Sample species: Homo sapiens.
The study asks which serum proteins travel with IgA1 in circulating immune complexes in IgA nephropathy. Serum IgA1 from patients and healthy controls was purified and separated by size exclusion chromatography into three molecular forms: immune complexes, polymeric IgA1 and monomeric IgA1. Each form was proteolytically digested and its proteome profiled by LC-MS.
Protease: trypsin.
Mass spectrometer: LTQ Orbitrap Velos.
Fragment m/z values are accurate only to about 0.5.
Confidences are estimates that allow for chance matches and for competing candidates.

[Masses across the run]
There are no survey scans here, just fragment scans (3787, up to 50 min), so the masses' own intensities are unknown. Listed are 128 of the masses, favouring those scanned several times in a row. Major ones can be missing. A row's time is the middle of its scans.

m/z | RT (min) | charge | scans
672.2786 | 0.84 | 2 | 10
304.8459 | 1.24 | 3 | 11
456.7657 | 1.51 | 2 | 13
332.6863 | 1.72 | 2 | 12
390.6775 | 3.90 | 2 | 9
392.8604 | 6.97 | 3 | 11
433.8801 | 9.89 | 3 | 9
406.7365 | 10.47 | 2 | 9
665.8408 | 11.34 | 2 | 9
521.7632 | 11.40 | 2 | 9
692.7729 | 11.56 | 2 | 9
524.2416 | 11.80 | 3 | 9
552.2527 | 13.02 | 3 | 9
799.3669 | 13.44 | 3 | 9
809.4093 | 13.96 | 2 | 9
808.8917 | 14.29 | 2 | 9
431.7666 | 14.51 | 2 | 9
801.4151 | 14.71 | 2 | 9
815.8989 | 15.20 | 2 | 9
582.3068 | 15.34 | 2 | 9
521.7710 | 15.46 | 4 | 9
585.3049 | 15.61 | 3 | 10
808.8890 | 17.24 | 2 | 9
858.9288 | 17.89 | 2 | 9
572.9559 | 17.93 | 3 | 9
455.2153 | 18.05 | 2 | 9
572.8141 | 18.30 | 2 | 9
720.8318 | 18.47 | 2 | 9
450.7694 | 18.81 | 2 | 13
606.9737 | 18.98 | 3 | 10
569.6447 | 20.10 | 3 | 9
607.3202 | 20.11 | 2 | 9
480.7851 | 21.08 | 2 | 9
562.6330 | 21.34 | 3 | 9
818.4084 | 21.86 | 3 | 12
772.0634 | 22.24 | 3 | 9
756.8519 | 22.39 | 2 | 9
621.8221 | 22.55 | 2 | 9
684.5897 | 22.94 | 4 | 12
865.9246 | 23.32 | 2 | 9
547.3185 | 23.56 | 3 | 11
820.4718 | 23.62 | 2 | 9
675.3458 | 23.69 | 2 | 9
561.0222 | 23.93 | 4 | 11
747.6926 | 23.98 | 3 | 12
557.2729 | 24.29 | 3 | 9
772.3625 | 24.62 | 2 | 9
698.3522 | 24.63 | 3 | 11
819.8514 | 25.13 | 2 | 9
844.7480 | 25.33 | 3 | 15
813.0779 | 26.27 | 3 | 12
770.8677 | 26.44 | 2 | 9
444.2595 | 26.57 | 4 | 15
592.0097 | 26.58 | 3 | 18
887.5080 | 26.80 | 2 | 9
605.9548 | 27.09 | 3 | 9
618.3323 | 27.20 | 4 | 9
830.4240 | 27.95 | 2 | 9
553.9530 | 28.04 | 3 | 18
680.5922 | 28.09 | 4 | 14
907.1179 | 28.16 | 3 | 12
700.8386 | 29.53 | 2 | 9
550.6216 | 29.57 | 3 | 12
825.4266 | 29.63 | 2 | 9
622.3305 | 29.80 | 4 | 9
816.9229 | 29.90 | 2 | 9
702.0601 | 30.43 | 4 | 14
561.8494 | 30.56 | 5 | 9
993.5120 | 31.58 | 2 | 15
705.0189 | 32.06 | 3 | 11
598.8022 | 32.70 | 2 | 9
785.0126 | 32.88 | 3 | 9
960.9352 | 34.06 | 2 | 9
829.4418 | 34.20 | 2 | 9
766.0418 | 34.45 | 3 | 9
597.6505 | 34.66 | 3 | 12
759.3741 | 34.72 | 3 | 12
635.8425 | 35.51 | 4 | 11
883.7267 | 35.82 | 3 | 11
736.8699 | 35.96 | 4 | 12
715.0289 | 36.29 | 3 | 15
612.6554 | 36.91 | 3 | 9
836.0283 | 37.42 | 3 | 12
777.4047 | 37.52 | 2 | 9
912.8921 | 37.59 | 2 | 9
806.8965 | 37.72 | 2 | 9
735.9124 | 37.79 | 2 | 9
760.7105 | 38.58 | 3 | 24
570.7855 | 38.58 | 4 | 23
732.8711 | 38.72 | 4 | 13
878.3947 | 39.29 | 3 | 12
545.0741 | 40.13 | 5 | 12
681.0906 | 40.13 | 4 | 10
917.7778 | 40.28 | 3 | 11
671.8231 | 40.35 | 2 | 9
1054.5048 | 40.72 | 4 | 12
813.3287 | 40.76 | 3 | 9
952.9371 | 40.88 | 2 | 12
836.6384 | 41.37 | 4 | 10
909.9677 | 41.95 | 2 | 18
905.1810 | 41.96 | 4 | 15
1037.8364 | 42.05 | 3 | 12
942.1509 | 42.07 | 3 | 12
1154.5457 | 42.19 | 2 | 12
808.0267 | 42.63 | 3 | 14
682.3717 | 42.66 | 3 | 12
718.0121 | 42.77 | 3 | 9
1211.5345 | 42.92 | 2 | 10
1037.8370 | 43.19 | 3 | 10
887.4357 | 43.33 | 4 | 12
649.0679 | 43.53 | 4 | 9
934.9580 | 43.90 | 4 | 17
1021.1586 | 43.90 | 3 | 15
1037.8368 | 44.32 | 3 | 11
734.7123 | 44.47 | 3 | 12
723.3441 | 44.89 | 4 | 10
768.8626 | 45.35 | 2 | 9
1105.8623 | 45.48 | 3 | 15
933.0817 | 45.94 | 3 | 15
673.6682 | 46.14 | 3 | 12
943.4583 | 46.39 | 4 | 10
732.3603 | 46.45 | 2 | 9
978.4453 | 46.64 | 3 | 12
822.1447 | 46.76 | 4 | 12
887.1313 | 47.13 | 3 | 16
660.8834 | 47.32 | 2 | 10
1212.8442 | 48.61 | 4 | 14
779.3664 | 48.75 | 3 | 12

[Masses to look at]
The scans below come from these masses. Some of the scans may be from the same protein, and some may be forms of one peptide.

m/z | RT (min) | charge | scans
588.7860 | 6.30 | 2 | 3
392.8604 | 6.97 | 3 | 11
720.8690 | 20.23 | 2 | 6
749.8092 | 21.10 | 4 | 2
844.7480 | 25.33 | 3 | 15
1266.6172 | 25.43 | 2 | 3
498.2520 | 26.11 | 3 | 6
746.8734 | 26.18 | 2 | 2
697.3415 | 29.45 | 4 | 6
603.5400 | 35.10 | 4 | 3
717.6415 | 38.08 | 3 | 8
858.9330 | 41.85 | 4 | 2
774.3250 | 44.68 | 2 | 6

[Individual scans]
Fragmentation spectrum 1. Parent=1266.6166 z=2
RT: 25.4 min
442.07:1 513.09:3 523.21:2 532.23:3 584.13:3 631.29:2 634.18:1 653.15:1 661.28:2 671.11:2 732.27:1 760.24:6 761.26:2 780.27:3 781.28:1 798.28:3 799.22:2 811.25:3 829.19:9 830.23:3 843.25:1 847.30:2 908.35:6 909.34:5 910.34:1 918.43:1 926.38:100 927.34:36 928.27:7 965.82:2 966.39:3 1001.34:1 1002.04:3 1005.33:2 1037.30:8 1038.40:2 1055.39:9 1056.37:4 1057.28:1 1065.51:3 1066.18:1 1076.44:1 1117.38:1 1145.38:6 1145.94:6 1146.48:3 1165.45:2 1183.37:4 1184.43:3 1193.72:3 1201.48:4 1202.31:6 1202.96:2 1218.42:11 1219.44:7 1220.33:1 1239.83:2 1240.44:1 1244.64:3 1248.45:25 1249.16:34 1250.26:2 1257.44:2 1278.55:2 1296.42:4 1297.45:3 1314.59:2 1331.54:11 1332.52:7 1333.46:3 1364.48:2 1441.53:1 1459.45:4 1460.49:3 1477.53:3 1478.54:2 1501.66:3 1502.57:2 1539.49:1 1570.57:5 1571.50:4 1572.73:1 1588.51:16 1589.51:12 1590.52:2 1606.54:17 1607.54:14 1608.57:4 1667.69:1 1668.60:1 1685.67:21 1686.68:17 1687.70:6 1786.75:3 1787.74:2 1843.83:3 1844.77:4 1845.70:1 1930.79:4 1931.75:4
Likeliest peptide: ELGCGAASGTPSGILYEPPAEKEQK
Assignment confidence: confident, 99%
From: CD5 antigen-like (CD5L, O43866)
Explained peaks:
513.09: b6-H2O
532.23: y4
584.13: b7-H2O
671.11: b8-H2O
732.27: y6
811.25: y7-H2O
829.19: b10-H2O or y7
847.30: b10
908.35: y8-H2O
926.38: y8
927.34: y8 isotope
965.82: y18(2+)
1055.39: y9
1056.37: y9 isotope
1065.51: y21(2+)
1145.38: y23(2+)
1183.37: b14-H2O
1184.43: b14-H2O isotope
1218.42: y10
1219.44: y10 isotope
1296.42: b15-H2O
1331.54: y11
1332.52: y11 isotope
1459.45: b16-H2O
1460.49: b16-H2O isotope
1477.53: b16
1478.54: b16 isotope
1501.66: y13
1502.57: y13 isotope
1570.57: y14-H2O
1571.50: y14-H2O isotope
1588.51: y14 or b17-H2O
1606.54: b17
1607.54: b17 isotope
1685.67: y15
1686.68: y15 isotope
1786.75: y16
1787.74: y16 isotope
1843.83: y17
1930.79: y18
1931.75: y18 isotope

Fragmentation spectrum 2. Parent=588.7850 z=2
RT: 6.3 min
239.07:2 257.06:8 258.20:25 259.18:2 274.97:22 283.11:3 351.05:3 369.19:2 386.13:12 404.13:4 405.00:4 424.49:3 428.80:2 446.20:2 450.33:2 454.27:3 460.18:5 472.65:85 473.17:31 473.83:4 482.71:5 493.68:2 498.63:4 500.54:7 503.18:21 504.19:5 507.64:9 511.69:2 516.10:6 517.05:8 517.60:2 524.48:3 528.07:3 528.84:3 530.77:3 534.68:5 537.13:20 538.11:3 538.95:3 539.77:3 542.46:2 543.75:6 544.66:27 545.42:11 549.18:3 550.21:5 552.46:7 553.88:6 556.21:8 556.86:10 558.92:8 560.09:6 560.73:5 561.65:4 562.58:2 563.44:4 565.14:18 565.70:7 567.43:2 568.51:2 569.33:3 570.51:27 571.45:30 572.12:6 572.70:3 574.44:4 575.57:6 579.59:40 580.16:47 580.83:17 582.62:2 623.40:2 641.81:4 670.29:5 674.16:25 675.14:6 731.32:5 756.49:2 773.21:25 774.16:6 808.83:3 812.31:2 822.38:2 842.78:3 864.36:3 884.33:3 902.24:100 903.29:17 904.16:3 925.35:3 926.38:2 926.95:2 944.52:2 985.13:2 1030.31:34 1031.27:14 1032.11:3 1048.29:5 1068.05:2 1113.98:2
Likeliest peptide: CEGRVEVEQK
Assignment confidence: confident, 99%
From: CD5 antigen-like (CD5L, O43866)
Explained peaks:
257.06: y2-H2O
274.97: y2
386.13: y3-H2O
404.13: y3
446.20: b4
472.65: y8(2+)
503.18: y4
504.19: y4 isotope
528.07: b5-NH3
537.13: y9(2+)
579.59: prec-H2O(2+)
674.16: b6
675.14: b6 isotope
731.32: y6
773.21: b7
774.16: b7 isotope
884.33: b8-H2O
902.24: b8
903.29: b8 isotope
1030.31: b9
1031.27: b9 isotope

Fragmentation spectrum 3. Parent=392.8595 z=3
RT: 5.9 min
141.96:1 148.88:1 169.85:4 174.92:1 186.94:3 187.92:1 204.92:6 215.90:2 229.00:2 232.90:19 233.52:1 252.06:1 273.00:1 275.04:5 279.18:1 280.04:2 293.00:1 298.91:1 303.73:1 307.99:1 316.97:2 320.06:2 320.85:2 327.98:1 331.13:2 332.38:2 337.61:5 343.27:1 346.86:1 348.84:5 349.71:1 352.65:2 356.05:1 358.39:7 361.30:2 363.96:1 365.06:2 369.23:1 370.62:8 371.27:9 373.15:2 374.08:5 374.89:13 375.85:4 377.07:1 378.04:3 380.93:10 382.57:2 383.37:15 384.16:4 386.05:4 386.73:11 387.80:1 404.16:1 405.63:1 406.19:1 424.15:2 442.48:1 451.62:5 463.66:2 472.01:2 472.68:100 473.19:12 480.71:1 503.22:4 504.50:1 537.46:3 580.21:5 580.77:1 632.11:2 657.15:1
Same neutral mass as scan 2, in a different charge state and at about the same time. Shared peaks include scan 2's y2, y4, y8(2+) and y9(2+).
Likeliest peptide: CEGRVEVEQK
Assignment confidence: confident, 98%
From: CD5 antigen-like (CD5L, O43866)
Explained peaks:
204.92: a2
232.90: b2
275.04: y2
337.61: b6(2+)
386.05: y3-H2O
451.62: b8(2+)
472.68: y8(2+)
503.22: y4
537.46: y9(2+)

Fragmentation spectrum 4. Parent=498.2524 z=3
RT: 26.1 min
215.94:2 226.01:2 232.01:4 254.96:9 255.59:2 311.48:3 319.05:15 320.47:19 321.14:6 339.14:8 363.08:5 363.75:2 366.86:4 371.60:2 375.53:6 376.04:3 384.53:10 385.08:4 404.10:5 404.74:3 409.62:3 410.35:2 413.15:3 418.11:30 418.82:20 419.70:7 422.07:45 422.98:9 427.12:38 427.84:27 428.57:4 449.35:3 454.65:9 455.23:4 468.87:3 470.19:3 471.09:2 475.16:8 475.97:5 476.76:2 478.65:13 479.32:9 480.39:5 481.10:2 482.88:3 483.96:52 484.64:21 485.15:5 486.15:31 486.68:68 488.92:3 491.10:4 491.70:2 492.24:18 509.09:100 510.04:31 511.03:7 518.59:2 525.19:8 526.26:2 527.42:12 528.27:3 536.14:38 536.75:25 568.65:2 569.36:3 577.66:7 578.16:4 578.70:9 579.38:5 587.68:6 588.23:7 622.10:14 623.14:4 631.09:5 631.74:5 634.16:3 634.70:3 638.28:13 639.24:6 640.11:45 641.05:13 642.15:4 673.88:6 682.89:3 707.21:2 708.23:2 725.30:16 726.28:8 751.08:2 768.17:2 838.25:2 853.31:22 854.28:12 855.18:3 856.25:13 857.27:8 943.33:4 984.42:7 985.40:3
Likeliest peptide: KPIWLSQMSCSGR
Assignment confidence: confident, 99%
From: CD5 antigen-like (CD5L, O43866)
Explained peaks:
226.01: b2
232.01: y2
254.96: y5(2+)
319.05: y3
320.47: y6(2+)
339.14: b3
363.08: b6(2+)
384.53: y7(2+)
404.10: y4-H2O
418.11: b7-H2O(2+)
422.07: y4
422.98: y4 isotope
427.12: b7(2+)
484.64: y9(2+)
491.10: y5-H2O
492.24: prec-H2O(3+)
509.09: y5
510.04: y5 isotope
525.19: b4
526.26: b4 isotope
527.42: b9-H2O(2+)
536.14: b9(2+)
577.66: y10(2+)
578.70: b10-H2O(2+)
587.68: b10(2+)
622.10: y6-H2O or b11-H2O(2+)
634.16: y11(2+)
638.28: b5
639.24: b5 isotope
640.11: y6
641.05: y6 isotope
725.30: b6
726.28: b6 isotope
768.17: y7
853.31: b7
854.28: b7 isotope
984.42: b8
985.40: b8 isotope

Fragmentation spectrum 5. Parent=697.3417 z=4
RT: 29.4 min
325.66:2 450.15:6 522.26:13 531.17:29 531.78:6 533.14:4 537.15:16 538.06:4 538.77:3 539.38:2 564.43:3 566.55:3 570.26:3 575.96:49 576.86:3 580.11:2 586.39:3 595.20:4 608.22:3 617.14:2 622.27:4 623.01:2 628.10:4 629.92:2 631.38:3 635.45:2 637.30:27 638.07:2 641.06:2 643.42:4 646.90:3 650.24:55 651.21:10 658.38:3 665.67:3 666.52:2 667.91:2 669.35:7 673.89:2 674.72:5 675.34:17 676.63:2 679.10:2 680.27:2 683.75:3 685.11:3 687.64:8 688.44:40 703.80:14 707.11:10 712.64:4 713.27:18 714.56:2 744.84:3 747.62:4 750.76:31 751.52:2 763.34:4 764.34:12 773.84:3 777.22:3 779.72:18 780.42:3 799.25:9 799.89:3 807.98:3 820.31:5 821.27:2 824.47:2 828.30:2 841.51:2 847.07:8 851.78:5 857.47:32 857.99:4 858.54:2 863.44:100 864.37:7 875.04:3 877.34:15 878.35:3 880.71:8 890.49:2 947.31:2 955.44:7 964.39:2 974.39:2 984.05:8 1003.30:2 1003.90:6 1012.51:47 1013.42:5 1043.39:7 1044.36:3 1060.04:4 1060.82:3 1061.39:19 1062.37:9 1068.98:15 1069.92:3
Likeliest peptide: VVVCQEHSCKPGQVCQPSGGILSCVTK
Assignment confidence: confident, 99%
From: IgGFc-binding protein (FCGBP, Q9Y6R7)
Explained peaks:
450.15: y4
531.17: y11(2+)
537.15: y5
538.06: y5 isotope
575.96: b16(3+)
637.30: b18(3+)
650.24: y6
651.21: y6 isotope
675.34: b20(3+)
713.27: b21(3+)
750.76: b22(3+)
763.34: y7
779.72: b23(3+) or y16-H2O(2+)
799.25: b15(2+)
820.31: y8
821.27: y8 isotope
863.44: b16(2+) or y25(3+)
877.34: y9
878.35: y9 isotope
880.71: b26(3+)
964.39: y10
1012.51: b20(2+)
1061.39: y11
1062.37: y11 isotope
1068.98: b21(2+)

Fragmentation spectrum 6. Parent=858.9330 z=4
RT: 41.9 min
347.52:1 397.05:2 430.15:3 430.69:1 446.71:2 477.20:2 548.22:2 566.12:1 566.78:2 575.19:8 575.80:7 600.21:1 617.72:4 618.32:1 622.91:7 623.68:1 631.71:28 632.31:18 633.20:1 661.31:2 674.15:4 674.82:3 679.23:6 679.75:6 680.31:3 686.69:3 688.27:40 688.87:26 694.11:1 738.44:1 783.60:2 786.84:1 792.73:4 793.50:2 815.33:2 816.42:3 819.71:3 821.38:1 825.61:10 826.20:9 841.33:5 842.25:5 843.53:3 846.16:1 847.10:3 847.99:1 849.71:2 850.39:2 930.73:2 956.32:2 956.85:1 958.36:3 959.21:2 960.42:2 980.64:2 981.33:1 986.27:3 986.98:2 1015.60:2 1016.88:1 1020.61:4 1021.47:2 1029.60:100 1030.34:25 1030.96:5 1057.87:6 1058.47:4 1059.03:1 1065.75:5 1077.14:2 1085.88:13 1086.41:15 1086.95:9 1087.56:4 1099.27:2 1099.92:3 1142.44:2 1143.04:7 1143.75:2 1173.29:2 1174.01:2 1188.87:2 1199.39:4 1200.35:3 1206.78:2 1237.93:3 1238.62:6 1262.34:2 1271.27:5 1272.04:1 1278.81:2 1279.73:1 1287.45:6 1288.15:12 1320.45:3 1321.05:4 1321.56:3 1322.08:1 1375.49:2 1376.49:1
Likeliest peptide: HTTCNHVVEQLLPTSAWGTHYVVPTLASQSR
Assignment confidence: confident, 99%
From: IgGFc-binding protein (FCGBP, Q9Y6R7)
Explained peaks:
548.22: y5
575.19: b10(2+)
631.71: b11(2+)
688.27: b12(2+)
826.20: b22(3+)
1029.60: y19(2+)
1030.34: b19-NH3(2+)
1086.41: y20(2+)
1271.27: y23(2+)

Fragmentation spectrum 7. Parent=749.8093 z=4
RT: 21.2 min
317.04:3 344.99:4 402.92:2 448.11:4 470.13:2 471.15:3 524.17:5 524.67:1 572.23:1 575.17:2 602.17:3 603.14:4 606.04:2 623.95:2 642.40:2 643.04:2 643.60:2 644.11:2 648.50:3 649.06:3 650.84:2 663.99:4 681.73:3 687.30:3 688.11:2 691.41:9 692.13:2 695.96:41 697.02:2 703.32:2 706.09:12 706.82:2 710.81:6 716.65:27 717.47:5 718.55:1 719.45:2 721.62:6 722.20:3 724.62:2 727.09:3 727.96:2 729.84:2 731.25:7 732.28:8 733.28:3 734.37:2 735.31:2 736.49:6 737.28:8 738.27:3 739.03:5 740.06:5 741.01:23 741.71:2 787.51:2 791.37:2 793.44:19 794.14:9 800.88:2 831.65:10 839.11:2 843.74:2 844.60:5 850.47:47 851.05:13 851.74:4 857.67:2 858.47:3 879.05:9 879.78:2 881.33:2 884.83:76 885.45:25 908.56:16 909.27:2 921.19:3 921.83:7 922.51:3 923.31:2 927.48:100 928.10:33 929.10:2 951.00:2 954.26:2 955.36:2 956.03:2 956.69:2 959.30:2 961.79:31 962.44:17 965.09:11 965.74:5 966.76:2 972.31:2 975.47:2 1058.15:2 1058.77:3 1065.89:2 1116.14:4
Likeliest peptide: LCGACGNFDGDQTNDWHDSQEKPAMEK
Assignment confidence: confident, 99%
From: IgGFc-binding protein (FCGBP, Q9Y6R7)
Explained peaks:
448.11: b5
706.09: y18(3+)
793.44: y20(3+)
800.88: y13(2+)
831.65: y21(3+)
850.47: y22(3+)
884.83: y23(3+)
908.56: y15(2+) or y24(3+)
927.48: y25(3+)
961.79: y26(3+)
975.47: b18(2+)
1116.14: y19(2+)

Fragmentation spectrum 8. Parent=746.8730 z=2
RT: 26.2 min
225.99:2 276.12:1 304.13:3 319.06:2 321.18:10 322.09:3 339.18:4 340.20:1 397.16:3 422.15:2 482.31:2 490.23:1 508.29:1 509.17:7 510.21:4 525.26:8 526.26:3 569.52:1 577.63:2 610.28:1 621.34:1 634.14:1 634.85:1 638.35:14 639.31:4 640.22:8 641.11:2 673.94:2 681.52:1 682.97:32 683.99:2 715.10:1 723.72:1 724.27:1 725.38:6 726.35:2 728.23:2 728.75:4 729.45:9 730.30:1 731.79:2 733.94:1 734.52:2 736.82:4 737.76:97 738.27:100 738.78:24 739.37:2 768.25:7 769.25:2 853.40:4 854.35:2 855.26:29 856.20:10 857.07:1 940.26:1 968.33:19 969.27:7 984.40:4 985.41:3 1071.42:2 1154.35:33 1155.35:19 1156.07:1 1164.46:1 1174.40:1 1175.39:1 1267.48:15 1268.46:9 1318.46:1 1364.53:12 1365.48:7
The same neutral mass as scan 4, at another charge and at about the same time. Shared peaks include scan 4's b5, b6, b7, b8, y4, y5, y6 and y7.
Likeliest peptide: KPIWLSQMSCSGR
Assignment confidence: confident, 99%
From: CD5 antigen-like (CD5L, O43866)
Explained peaks:
321.18: b3-H2O
339.18: b3
422.15: y4
509.17: y5
525.26: b4
526.26: b4 isotope
638.35: b5
639.31: b5 isotope
640.22: y6
641.11: y6 isotope
673.94: y12-H2O(2+)
682.97: y12(2+)
725.38: b6
726.35: b6 isotope
738.27: prec-H2O(2+)
768.25: y7
769.25: y7 isotope
853.40: b7
854.35: b7 isotope
855.26: y8
856.20: y8 isotope
968.33: y9
969.27: y9 isotope
984.40: b8
985.41: b8 isotope
1071.42: b9
1154.35: y10
1155.35: y10 isotope
1267.48: y11
1268.46: y11 isotope
1364.53: y12
1365.48: y12 isotope

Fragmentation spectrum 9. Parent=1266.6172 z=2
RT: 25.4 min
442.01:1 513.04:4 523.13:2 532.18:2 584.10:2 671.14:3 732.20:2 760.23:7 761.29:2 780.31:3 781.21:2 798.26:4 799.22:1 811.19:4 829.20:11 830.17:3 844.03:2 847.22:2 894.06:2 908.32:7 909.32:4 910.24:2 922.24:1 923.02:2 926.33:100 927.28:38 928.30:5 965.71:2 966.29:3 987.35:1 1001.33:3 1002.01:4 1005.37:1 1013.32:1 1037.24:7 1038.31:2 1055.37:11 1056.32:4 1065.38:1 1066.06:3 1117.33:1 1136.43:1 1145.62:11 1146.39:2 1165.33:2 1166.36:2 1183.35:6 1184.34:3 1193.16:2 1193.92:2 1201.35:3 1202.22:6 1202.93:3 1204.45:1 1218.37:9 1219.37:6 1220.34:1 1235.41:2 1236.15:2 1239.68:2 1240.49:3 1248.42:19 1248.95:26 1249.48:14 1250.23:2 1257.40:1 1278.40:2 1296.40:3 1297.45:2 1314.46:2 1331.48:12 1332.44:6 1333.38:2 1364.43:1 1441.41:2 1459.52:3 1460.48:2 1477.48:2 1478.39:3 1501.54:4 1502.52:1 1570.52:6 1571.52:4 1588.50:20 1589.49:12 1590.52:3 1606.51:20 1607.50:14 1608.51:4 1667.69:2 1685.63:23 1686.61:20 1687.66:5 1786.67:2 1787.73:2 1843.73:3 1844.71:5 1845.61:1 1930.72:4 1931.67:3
The same precursor as scan 1 and at about the same time. The peaks in common include that scan's y9, y10, y11, y13, y15, y16, y18 and y23(2+).
Likeliest peptide: ELGCGAASGTPSGILYEPPAEKEQK
Assignment confidence: confident, 99%
From: CD5 antigen-like (CD5L, O43866)
Explained peaks:
442.01: b5-H2O
513.04: b6-H2O
532.18: y4
584.10: b7-H2O
671.14: b8-H2O
732.20: y6
811.19: y7-H2O
829.20: y7
847.22: b10
908.32: y8-H2O
926.33: y8
927.28: y8 isotope
1001.33: y19(2+)
1055.37: y9
1056.32: y9 isotope
1145.62: y23(2+)
1183.35: b14-H2O
1184.34: b14-H2O isotope
1218.37: y10
1219.37: y10 isotope
1296.40: b15-H2O
1331.48: y11
1332.44: y11 isotope
1459.52: b16-H2O
1477.48: b16
1501.54: y13
1502.52: y13 isotope
1570.52: y14-H2O
1588.50: b17-H2O or y14
1606.51: b17
1607.50: b17 isotope
1667.69: y15-H2O
1685.63: y15
1686.61: y15 isotope
1786.67: y16
1787.73: y16 isotope
1930.72: y18
1931.67: y18 isotope

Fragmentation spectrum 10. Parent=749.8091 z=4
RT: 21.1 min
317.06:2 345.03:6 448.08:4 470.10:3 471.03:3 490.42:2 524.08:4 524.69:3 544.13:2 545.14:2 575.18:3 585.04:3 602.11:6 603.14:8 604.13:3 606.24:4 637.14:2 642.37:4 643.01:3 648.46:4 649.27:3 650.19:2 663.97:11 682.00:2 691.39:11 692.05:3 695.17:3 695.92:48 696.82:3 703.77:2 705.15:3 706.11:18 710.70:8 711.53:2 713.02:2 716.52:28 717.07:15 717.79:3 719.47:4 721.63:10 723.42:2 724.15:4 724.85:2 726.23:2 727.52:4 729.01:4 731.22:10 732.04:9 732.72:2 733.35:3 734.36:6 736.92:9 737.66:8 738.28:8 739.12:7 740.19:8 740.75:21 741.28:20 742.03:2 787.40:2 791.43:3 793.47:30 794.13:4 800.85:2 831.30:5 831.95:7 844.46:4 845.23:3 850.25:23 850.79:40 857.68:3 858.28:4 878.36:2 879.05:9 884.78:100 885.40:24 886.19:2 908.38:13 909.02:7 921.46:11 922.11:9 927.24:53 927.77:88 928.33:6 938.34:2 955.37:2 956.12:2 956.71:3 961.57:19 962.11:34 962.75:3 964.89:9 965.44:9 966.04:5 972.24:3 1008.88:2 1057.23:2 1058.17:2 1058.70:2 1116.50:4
Same precursor as scan 7 and at about the same time. Recurring here: that scan's b5, y18(3+), y20(3+), y22(3+), y23(3+), y25(3+) and y26(3+).
Likeliest peptide: LCGACGNFDGDQTNDWHDSQEKPAMEK
Assignment confidence: confident, 98%
From: IgGFc-binding protein (FCGBP, Q9Y6R7)
Explained peaks:
448.08: b5
706.11: y18(3+)
793.47: y20(3+)
850.79: y22(3+)
884.78: y23(3+)
908.38: y15(2+) or y24(3+)
921.46: b10-NH3 or y25-H2O(3+)
927.77: y25(3+)
938.34: b10
962.11: y26(3+)

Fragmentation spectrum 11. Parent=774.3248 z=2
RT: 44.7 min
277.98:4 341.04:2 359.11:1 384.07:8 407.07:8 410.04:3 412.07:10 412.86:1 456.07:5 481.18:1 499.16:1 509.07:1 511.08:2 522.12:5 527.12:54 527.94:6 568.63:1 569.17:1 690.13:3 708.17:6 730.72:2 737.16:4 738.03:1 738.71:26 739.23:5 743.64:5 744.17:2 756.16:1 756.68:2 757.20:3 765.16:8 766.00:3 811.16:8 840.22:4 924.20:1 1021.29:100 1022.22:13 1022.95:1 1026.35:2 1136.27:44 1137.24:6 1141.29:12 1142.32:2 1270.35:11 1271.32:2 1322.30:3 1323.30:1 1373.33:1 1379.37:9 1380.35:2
Likeliest peptide: APGWDPLCWDECR
Assignment confidence: confident, 99%
From: IgGFc-binding protein (FCGBP, Q9Y6R7)
Explained peaks:
277.98: y2
384.07: a4
407.07: y3
412.07: b4
509.07: b5-H2O
522.12: y4
527.12: b5
527.94: b5 isotope
708.17: y5
737.16: b7
738.03: b7 isotope
738.71: y12(2+)
765.16: prec-H2O(2+)
811.16: y6
840.22: b8
1021.29: y8
1022.22: y8 isotope
1026.35: b9
1136.27: y9
1137.24: y9 isotope
1141.29: b10
1142.32: b10 isotope
1270.35: b11
1271.32: b11 isotope
1322.30: y10
1323.30: y10 isotope
1379.37: y11
1380.35: y11 isotope

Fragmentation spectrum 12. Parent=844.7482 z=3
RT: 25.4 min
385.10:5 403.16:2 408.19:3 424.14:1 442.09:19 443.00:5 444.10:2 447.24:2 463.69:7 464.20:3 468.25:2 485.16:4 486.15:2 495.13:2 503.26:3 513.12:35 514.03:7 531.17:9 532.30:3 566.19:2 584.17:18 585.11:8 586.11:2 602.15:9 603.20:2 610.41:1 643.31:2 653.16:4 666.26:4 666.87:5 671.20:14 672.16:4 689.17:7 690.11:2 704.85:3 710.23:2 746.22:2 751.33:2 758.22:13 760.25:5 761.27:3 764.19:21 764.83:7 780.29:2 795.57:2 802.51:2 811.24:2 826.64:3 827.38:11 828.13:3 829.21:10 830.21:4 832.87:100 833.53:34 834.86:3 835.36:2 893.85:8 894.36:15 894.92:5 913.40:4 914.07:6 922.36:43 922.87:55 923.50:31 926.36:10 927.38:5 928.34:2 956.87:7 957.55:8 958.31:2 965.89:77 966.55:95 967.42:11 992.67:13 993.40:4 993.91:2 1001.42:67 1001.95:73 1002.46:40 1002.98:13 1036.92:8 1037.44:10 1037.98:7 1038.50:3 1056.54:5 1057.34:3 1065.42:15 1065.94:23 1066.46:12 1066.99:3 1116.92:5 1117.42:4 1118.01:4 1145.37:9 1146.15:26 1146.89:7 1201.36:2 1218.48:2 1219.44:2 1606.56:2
The same neutral mass as scan 1, in a different charge state and at about the same time. Recurring here: that scan's y18(2+), y21(2+) and y23(2+).
Likeliest peptide: ELGCGAASGTPSGILYEPPAEKEQK
Assignment confidence: confident, 99%
From: CD5 antigen-like (CD5L, O43866)
Explained peaks:
385.10: b4-H2O
403.16: b4
442.09: b5-H2O
443.00: b5-H2O isotope
513.12: b6-H2O
514.03: b6-H2O isotope
531.17: b6
584.17: b7-H2O
585.11: b7-H2O isotope
602.15: b7
603.20: b7 isotope
671.20: b8-H2O
672.16: b8-H2O isotope
689.17: b8
690.11: b8 isotope
746.22: b9
758.22: y23-H2O(3+)
764.19: y23(3+)
829.21: y7 or b10-H2O
894.36: y16(2+)
922.87: y17(2+)
926.36: y8 or b11-H2O
965.89: y18(2+)
1001.95: y19(2+)
1037.44: y9-H2O or y20(2+)
1065.94: y21(2+)
1145.37: y23(2+)

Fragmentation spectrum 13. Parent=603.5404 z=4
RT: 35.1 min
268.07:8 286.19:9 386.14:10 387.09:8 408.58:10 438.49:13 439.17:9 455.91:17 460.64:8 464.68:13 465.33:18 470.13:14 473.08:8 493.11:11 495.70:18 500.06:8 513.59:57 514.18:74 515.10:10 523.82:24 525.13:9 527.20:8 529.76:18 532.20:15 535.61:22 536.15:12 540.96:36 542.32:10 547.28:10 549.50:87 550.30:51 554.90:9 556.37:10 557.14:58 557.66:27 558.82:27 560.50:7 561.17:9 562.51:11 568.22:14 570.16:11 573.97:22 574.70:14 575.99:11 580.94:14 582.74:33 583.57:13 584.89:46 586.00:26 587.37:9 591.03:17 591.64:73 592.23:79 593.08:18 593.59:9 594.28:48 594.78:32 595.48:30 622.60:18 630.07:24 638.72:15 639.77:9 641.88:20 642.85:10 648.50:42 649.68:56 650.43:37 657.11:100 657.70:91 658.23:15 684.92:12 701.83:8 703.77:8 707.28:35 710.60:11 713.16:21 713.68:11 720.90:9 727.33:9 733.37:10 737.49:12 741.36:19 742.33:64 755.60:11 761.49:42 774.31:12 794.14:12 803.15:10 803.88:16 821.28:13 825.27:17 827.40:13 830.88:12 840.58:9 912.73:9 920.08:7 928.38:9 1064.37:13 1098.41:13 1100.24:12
Likeliest peptide: YQKEEFCGLLSSPTGPLSSCHK
Assignment confidence: confident, 99%
From: IgGFc-binding protein (FCGBP, Q9Y6R7)
Explained peaks:
557.14: y11(2+)
561.17: y5
649.68: b11(2+)
657.11: y13(2+)
742.33: y15(2+) or b13(2+)
794.14: y16(2+)
825.27: b6
928.38: b7
1098.41: b9

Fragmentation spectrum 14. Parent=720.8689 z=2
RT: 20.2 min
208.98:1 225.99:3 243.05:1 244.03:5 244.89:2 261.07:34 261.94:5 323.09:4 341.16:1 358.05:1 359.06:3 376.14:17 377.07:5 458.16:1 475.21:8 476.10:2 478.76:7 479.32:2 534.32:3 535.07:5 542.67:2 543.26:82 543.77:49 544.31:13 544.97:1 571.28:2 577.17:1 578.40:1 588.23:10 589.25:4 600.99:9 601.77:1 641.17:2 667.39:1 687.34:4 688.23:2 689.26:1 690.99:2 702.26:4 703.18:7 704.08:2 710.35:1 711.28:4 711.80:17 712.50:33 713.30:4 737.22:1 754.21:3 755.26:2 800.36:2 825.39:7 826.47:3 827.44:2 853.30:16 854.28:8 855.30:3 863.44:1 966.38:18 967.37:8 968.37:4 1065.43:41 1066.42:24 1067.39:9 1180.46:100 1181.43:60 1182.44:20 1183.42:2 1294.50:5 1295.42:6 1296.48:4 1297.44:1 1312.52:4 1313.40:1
Likeliest peptide: unassigned

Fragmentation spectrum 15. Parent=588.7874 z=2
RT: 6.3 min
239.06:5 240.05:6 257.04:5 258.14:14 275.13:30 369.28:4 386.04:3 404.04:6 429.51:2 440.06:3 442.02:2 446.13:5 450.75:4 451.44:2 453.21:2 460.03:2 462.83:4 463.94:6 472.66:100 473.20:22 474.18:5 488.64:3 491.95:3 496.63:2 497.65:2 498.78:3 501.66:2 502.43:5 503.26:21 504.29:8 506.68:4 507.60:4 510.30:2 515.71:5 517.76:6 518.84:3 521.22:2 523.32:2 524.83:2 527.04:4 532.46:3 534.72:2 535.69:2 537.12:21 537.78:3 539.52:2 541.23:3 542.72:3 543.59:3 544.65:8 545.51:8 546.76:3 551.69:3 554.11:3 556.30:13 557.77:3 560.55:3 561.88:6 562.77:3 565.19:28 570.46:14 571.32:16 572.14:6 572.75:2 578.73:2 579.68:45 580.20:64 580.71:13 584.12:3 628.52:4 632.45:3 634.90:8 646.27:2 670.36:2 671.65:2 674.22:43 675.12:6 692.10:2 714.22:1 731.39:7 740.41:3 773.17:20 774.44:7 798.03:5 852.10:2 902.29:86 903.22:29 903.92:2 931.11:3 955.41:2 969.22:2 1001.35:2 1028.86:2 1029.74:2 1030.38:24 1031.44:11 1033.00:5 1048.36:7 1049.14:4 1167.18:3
The same neutral mass as scan 3, in a different charge state and at about the same time. Shared peaks include scan 3's y2, y4, y8(2+) and y9(2+).
Likeliest peptide: CEGRVEVEQK
Assignment confidence: confident, 99%
From: CD5 antigen-like (CD5L, O43866)
Explained peaks:
258.14: y2-NH3
275.13: y2
446.13: b4
472.66: y8(2+)
503.26: y4
504.29: y4 isotope
537.12: y9(2+)
580.20: prec-H2O(2+)
674.22: b6
675.12: b6 isotope
731.39: y6
773.17: b7
902.29: b8
903.22: b8 isotope
1030.38: b9
1031.44: b9 isotope

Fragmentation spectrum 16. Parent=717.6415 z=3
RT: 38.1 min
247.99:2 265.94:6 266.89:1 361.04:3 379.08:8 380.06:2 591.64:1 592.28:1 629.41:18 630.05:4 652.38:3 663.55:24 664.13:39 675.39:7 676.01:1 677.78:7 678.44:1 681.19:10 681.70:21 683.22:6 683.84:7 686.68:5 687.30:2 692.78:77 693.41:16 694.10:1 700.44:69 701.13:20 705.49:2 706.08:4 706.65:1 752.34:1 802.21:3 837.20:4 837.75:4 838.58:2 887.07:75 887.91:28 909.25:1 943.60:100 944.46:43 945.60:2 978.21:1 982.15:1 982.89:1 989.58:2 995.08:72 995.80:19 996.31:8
Likeliest peptide: FWGFHDCTHQEDVAVICSG
Assignment confidence: confident, 99%
From: CD5 antigen-like (CD5L, O43866)
Explained peaks:
247.99: y3-H2O
265.94: y3
361.04: y4-H2O
379.08: y4
380.06: y4 isotope
629.41: b16(3+) or y12(2+)
663.55: b17(3+)
675.39: b5
681.70: y13(2+)
692.78: b18(3+)
837.20: b14(2+)
887.07: b15(2+)
943.60: b16(2+)
995.08: b17(2+)

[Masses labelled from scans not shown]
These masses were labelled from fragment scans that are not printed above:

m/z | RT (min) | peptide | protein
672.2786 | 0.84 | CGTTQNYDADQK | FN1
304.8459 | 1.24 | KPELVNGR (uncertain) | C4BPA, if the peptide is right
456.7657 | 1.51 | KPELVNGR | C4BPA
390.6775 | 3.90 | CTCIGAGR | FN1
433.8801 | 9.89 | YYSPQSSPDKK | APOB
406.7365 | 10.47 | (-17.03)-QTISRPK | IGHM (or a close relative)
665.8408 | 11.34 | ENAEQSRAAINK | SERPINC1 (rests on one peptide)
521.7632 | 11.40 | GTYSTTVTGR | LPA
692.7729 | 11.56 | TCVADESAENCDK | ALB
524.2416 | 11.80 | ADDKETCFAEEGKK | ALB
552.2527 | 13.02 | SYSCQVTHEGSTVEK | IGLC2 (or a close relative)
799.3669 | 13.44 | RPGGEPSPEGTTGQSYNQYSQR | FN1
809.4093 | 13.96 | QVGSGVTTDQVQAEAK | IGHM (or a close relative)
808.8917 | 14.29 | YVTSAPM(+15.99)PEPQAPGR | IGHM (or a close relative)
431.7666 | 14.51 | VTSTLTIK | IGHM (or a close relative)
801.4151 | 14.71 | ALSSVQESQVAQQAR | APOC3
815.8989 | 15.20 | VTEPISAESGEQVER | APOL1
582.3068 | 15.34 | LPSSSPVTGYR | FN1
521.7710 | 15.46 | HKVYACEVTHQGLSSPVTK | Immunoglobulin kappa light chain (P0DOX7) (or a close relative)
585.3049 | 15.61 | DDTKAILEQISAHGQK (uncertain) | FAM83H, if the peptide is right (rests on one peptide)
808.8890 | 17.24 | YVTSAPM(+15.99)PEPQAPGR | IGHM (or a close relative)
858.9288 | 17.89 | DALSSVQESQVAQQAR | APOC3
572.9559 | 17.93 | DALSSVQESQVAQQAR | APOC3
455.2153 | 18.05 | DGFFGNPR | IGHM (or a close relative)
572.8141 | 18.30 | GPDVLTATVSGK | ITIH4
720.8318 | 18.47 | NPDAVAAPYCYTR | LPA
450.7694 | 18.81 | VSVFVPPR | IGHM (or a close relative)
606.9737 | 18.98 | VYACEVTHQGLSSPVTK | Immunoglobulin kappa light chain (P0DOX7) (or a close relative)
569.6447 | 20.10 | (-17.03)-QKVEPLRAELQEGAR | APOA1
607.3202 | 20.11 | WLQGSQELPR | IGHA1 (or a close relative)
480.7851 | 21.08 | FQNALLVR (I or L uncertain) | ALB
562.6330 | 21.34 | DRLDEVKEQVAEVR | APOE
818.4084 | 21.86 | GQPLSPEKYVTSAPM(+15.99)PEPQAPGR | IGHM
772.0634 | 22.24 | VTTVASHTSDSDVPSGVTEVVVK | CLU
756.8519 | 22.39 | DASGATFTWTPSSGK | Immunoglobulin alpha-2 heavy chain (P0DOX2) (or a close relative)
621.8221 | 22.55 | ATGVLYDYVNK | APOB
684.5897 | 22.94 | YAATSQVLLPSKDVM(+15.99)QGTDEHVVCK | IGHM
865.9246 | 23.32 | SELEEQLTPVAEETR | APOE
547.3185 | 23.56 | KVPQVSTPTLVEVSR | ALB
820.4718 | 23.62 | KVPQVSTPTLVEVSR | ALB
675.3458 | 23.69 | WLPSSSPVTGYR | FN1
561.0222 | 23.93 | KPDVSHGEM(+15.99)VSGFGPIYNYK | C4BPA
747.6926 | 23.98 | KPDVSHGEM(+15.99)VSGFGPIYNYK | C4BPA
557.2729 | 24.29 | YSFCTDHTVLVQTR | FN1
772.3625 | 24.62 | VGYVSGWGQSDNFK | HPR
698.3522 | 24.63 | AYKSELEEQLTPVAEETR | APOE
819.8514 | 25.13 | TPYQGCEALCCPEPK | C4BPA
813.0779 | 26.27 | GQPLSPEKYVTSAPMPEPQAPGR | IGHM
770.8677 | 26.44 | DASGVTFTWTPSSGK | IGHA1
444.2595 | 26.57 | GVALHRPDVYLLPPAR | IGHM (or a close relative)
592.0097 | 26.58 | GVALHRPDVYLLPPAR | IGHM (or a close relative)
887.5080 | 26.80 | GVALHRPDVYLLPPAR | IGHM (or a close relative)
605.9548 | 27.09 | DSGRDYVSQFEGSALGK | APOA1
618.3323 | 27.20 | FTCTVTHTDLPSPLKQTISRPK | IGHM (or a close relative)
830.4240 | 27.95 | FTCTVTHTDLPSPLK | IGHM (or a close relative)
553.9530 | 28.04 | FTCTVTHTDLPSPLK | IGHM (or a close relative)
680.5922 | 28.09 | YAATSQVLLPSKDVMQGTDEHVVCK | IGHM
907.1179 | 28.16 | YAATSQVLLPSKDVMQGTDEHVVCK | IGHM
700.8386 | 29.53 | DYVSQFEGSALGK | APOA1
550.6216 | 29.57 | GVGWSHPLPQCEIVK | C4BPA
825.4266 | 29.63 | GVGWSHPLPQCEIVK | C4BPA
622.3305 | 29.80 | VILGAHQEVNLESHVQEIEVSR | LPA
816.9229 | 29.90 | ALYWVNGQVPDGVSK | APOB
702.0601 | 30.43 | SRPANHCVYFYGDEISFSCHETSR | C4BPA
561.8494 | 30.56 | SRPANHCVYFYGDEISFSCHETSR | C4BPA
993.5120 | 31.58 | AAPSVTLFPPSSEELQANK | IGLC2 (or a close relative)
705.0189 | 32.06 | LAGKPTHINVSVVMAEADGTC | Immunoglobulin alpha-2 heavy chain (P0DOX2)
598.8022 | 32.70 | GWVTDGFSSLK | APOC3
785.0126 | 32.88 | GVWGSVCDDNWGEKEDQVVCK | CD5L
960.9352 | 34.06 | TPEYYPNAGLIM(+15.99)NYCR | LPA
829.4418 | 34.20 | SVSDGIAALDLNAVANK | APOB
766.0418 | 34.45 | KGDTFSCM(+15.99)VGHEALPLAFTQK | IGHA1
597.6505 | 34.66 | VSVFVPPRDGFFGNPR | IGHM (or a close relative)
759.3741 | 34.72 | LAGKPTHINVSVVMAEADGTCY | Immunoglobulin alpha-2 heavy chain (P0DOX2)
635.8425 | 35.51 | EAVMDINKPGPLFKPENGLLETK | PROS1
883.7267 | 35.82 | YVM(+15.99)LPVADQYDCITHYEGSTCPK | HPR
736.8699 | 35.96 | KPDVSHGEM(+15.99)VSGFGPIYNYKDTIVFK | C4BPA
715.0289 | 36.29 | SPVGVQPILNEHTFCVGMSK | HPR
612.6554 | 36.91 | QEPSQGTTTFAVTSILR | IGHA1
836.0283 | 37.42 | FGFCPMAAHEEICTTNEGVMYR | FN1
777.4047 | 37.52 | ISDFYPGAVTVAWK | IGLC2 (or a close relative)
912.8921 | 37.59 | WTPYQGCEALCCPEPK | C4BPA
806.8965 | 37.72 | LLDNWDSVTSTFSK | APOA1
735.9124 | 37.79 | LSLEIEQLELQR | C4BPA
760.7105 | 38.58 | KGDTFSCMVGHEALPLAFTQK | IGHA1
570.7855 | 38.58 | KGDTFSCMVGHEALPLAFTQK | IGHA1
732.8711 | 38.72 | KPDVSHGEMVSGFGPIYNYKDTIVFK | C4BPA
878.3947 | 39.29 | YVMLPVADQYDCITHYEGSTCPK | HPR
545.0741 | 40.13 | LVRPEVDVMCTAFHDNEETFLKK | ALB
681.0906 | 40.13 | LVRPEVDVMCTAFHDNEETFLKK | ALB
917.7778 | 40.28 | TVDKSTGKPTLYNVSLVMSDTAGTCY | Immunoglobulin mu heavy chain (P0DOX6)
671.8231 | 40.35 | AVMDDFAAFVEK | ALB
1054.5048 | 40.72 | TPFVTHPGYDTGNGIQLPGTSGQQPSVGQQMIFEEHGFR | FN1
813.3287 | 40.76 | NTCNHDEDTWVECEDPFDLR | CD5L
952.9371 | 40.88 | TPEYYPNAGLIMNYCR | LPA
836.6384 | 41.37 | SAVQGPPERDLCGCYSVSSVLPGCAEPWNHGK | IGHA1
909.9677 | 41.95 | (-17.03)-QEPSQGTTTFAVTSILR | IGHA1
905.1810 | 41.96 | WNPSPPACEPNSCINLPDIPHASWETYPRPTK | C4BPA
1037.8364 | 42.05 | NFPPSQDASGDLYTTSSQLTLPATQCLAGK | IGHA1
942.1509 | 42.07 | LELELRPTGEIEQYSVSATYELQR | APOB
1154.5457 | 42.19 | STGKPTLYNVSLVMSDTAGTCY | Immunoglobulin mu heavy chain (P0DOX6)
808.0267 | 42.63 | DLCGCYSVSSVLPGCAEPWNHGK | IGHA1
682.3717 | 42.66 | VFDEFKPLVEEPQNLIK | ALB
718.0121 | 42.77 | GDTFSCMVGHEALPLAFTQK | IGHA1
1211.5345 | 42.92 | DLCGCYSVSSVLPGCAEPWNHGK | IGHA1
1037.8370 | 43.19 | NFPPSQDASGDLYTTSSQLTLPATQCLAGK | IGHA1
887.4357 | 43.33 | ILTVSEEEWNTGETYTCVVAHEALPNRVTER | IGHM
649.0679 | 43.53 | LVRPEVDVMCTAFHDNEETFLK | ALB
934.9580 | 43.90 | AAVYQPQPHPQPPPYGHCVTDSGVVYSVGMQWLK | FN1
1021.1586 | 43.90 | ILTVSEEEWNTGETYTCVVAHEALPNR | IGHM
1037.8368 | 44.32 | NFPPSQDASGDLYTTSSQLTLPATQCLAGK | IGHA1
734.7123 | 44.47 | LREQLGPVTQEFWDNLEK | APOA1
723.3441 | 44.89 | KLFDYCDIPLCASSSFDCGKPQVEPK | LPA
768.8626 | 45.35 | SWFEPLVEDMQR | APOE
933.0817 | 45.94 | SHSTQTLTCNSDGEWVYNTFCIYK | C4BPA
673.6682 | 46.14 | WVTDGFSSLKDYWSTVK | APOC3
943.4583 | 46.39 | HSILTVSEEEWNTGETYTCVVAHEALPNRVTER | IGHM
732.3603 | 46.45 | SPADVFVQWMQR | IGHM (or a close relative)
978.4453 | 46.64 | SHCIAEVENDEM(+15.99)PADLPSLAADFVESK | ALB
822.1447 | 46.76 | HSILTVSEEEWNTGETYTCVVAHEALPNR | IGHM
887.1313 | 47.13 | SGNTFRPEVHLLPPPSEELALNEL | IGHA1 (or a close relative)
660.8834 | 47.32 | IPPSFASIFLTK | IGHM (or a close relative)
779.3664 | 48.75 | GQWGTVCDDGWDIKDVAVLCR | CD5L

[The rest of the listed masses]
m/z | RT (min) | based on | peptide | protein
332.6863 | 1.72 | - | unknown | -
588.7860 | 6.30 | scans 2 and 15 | CEGRVEVEQK | CD5L
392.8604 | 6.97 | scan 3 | CEGRVEVEQK | CD5L
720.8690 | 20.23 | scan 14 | unknown | -
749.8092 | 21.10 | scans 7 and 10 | LCGACGNFDGDQTNDWHDSQEKPAMEK | FCGBP
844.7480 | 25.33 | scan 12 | ELGCGAASGTPSGILYEPPAEKEQK | CD5L
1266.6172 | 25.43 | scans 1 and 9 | ELGCGAASGTPSGILYEPPAEKEQK | CD5L
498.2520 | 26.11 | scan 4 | KPIWLSQMSCSGR | CD5L
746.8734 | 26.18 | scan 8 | KPIWLSQMSCSGR | CD5L
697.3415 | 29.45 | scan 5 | VVVCQEHSCKPGQVCQPSGGILSCVTK | FCGBP
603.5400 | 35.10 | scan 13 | YQKEEFCGLLSSPTGPLSSCHK | FCGBP
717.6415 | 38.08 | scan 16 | FWGFHDCTHQEDVAVICSG | CD5L
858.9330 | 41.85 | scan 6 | HTTCNHVVEQLLPTSAWGTHYVVPTLASQSR | FCGBP
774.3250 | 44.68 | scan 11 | APGWDPLCWDECR | FCGBP
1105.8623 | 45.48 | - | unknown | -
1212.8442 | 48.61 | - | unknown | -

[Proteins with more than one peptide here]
- Scans 1, 2, 3, 4, 8, 9, 12, 15 and 16: 4 peptides of CD5 antigen-like (CD5L, O43866). These scans cover residues 33-42, 64-88, 199-211 and 329-347 of its 347 residues.
- Scans 5, 6, 7, 10, 11 and 13: 5 peptides of IgGFc-binding protein (FCGBP, Q9Y6R7). These scans cover residues 232-262, 1455-1476, 1846-1858, 4018-4044 and 5368-5394 of its 5405 residues.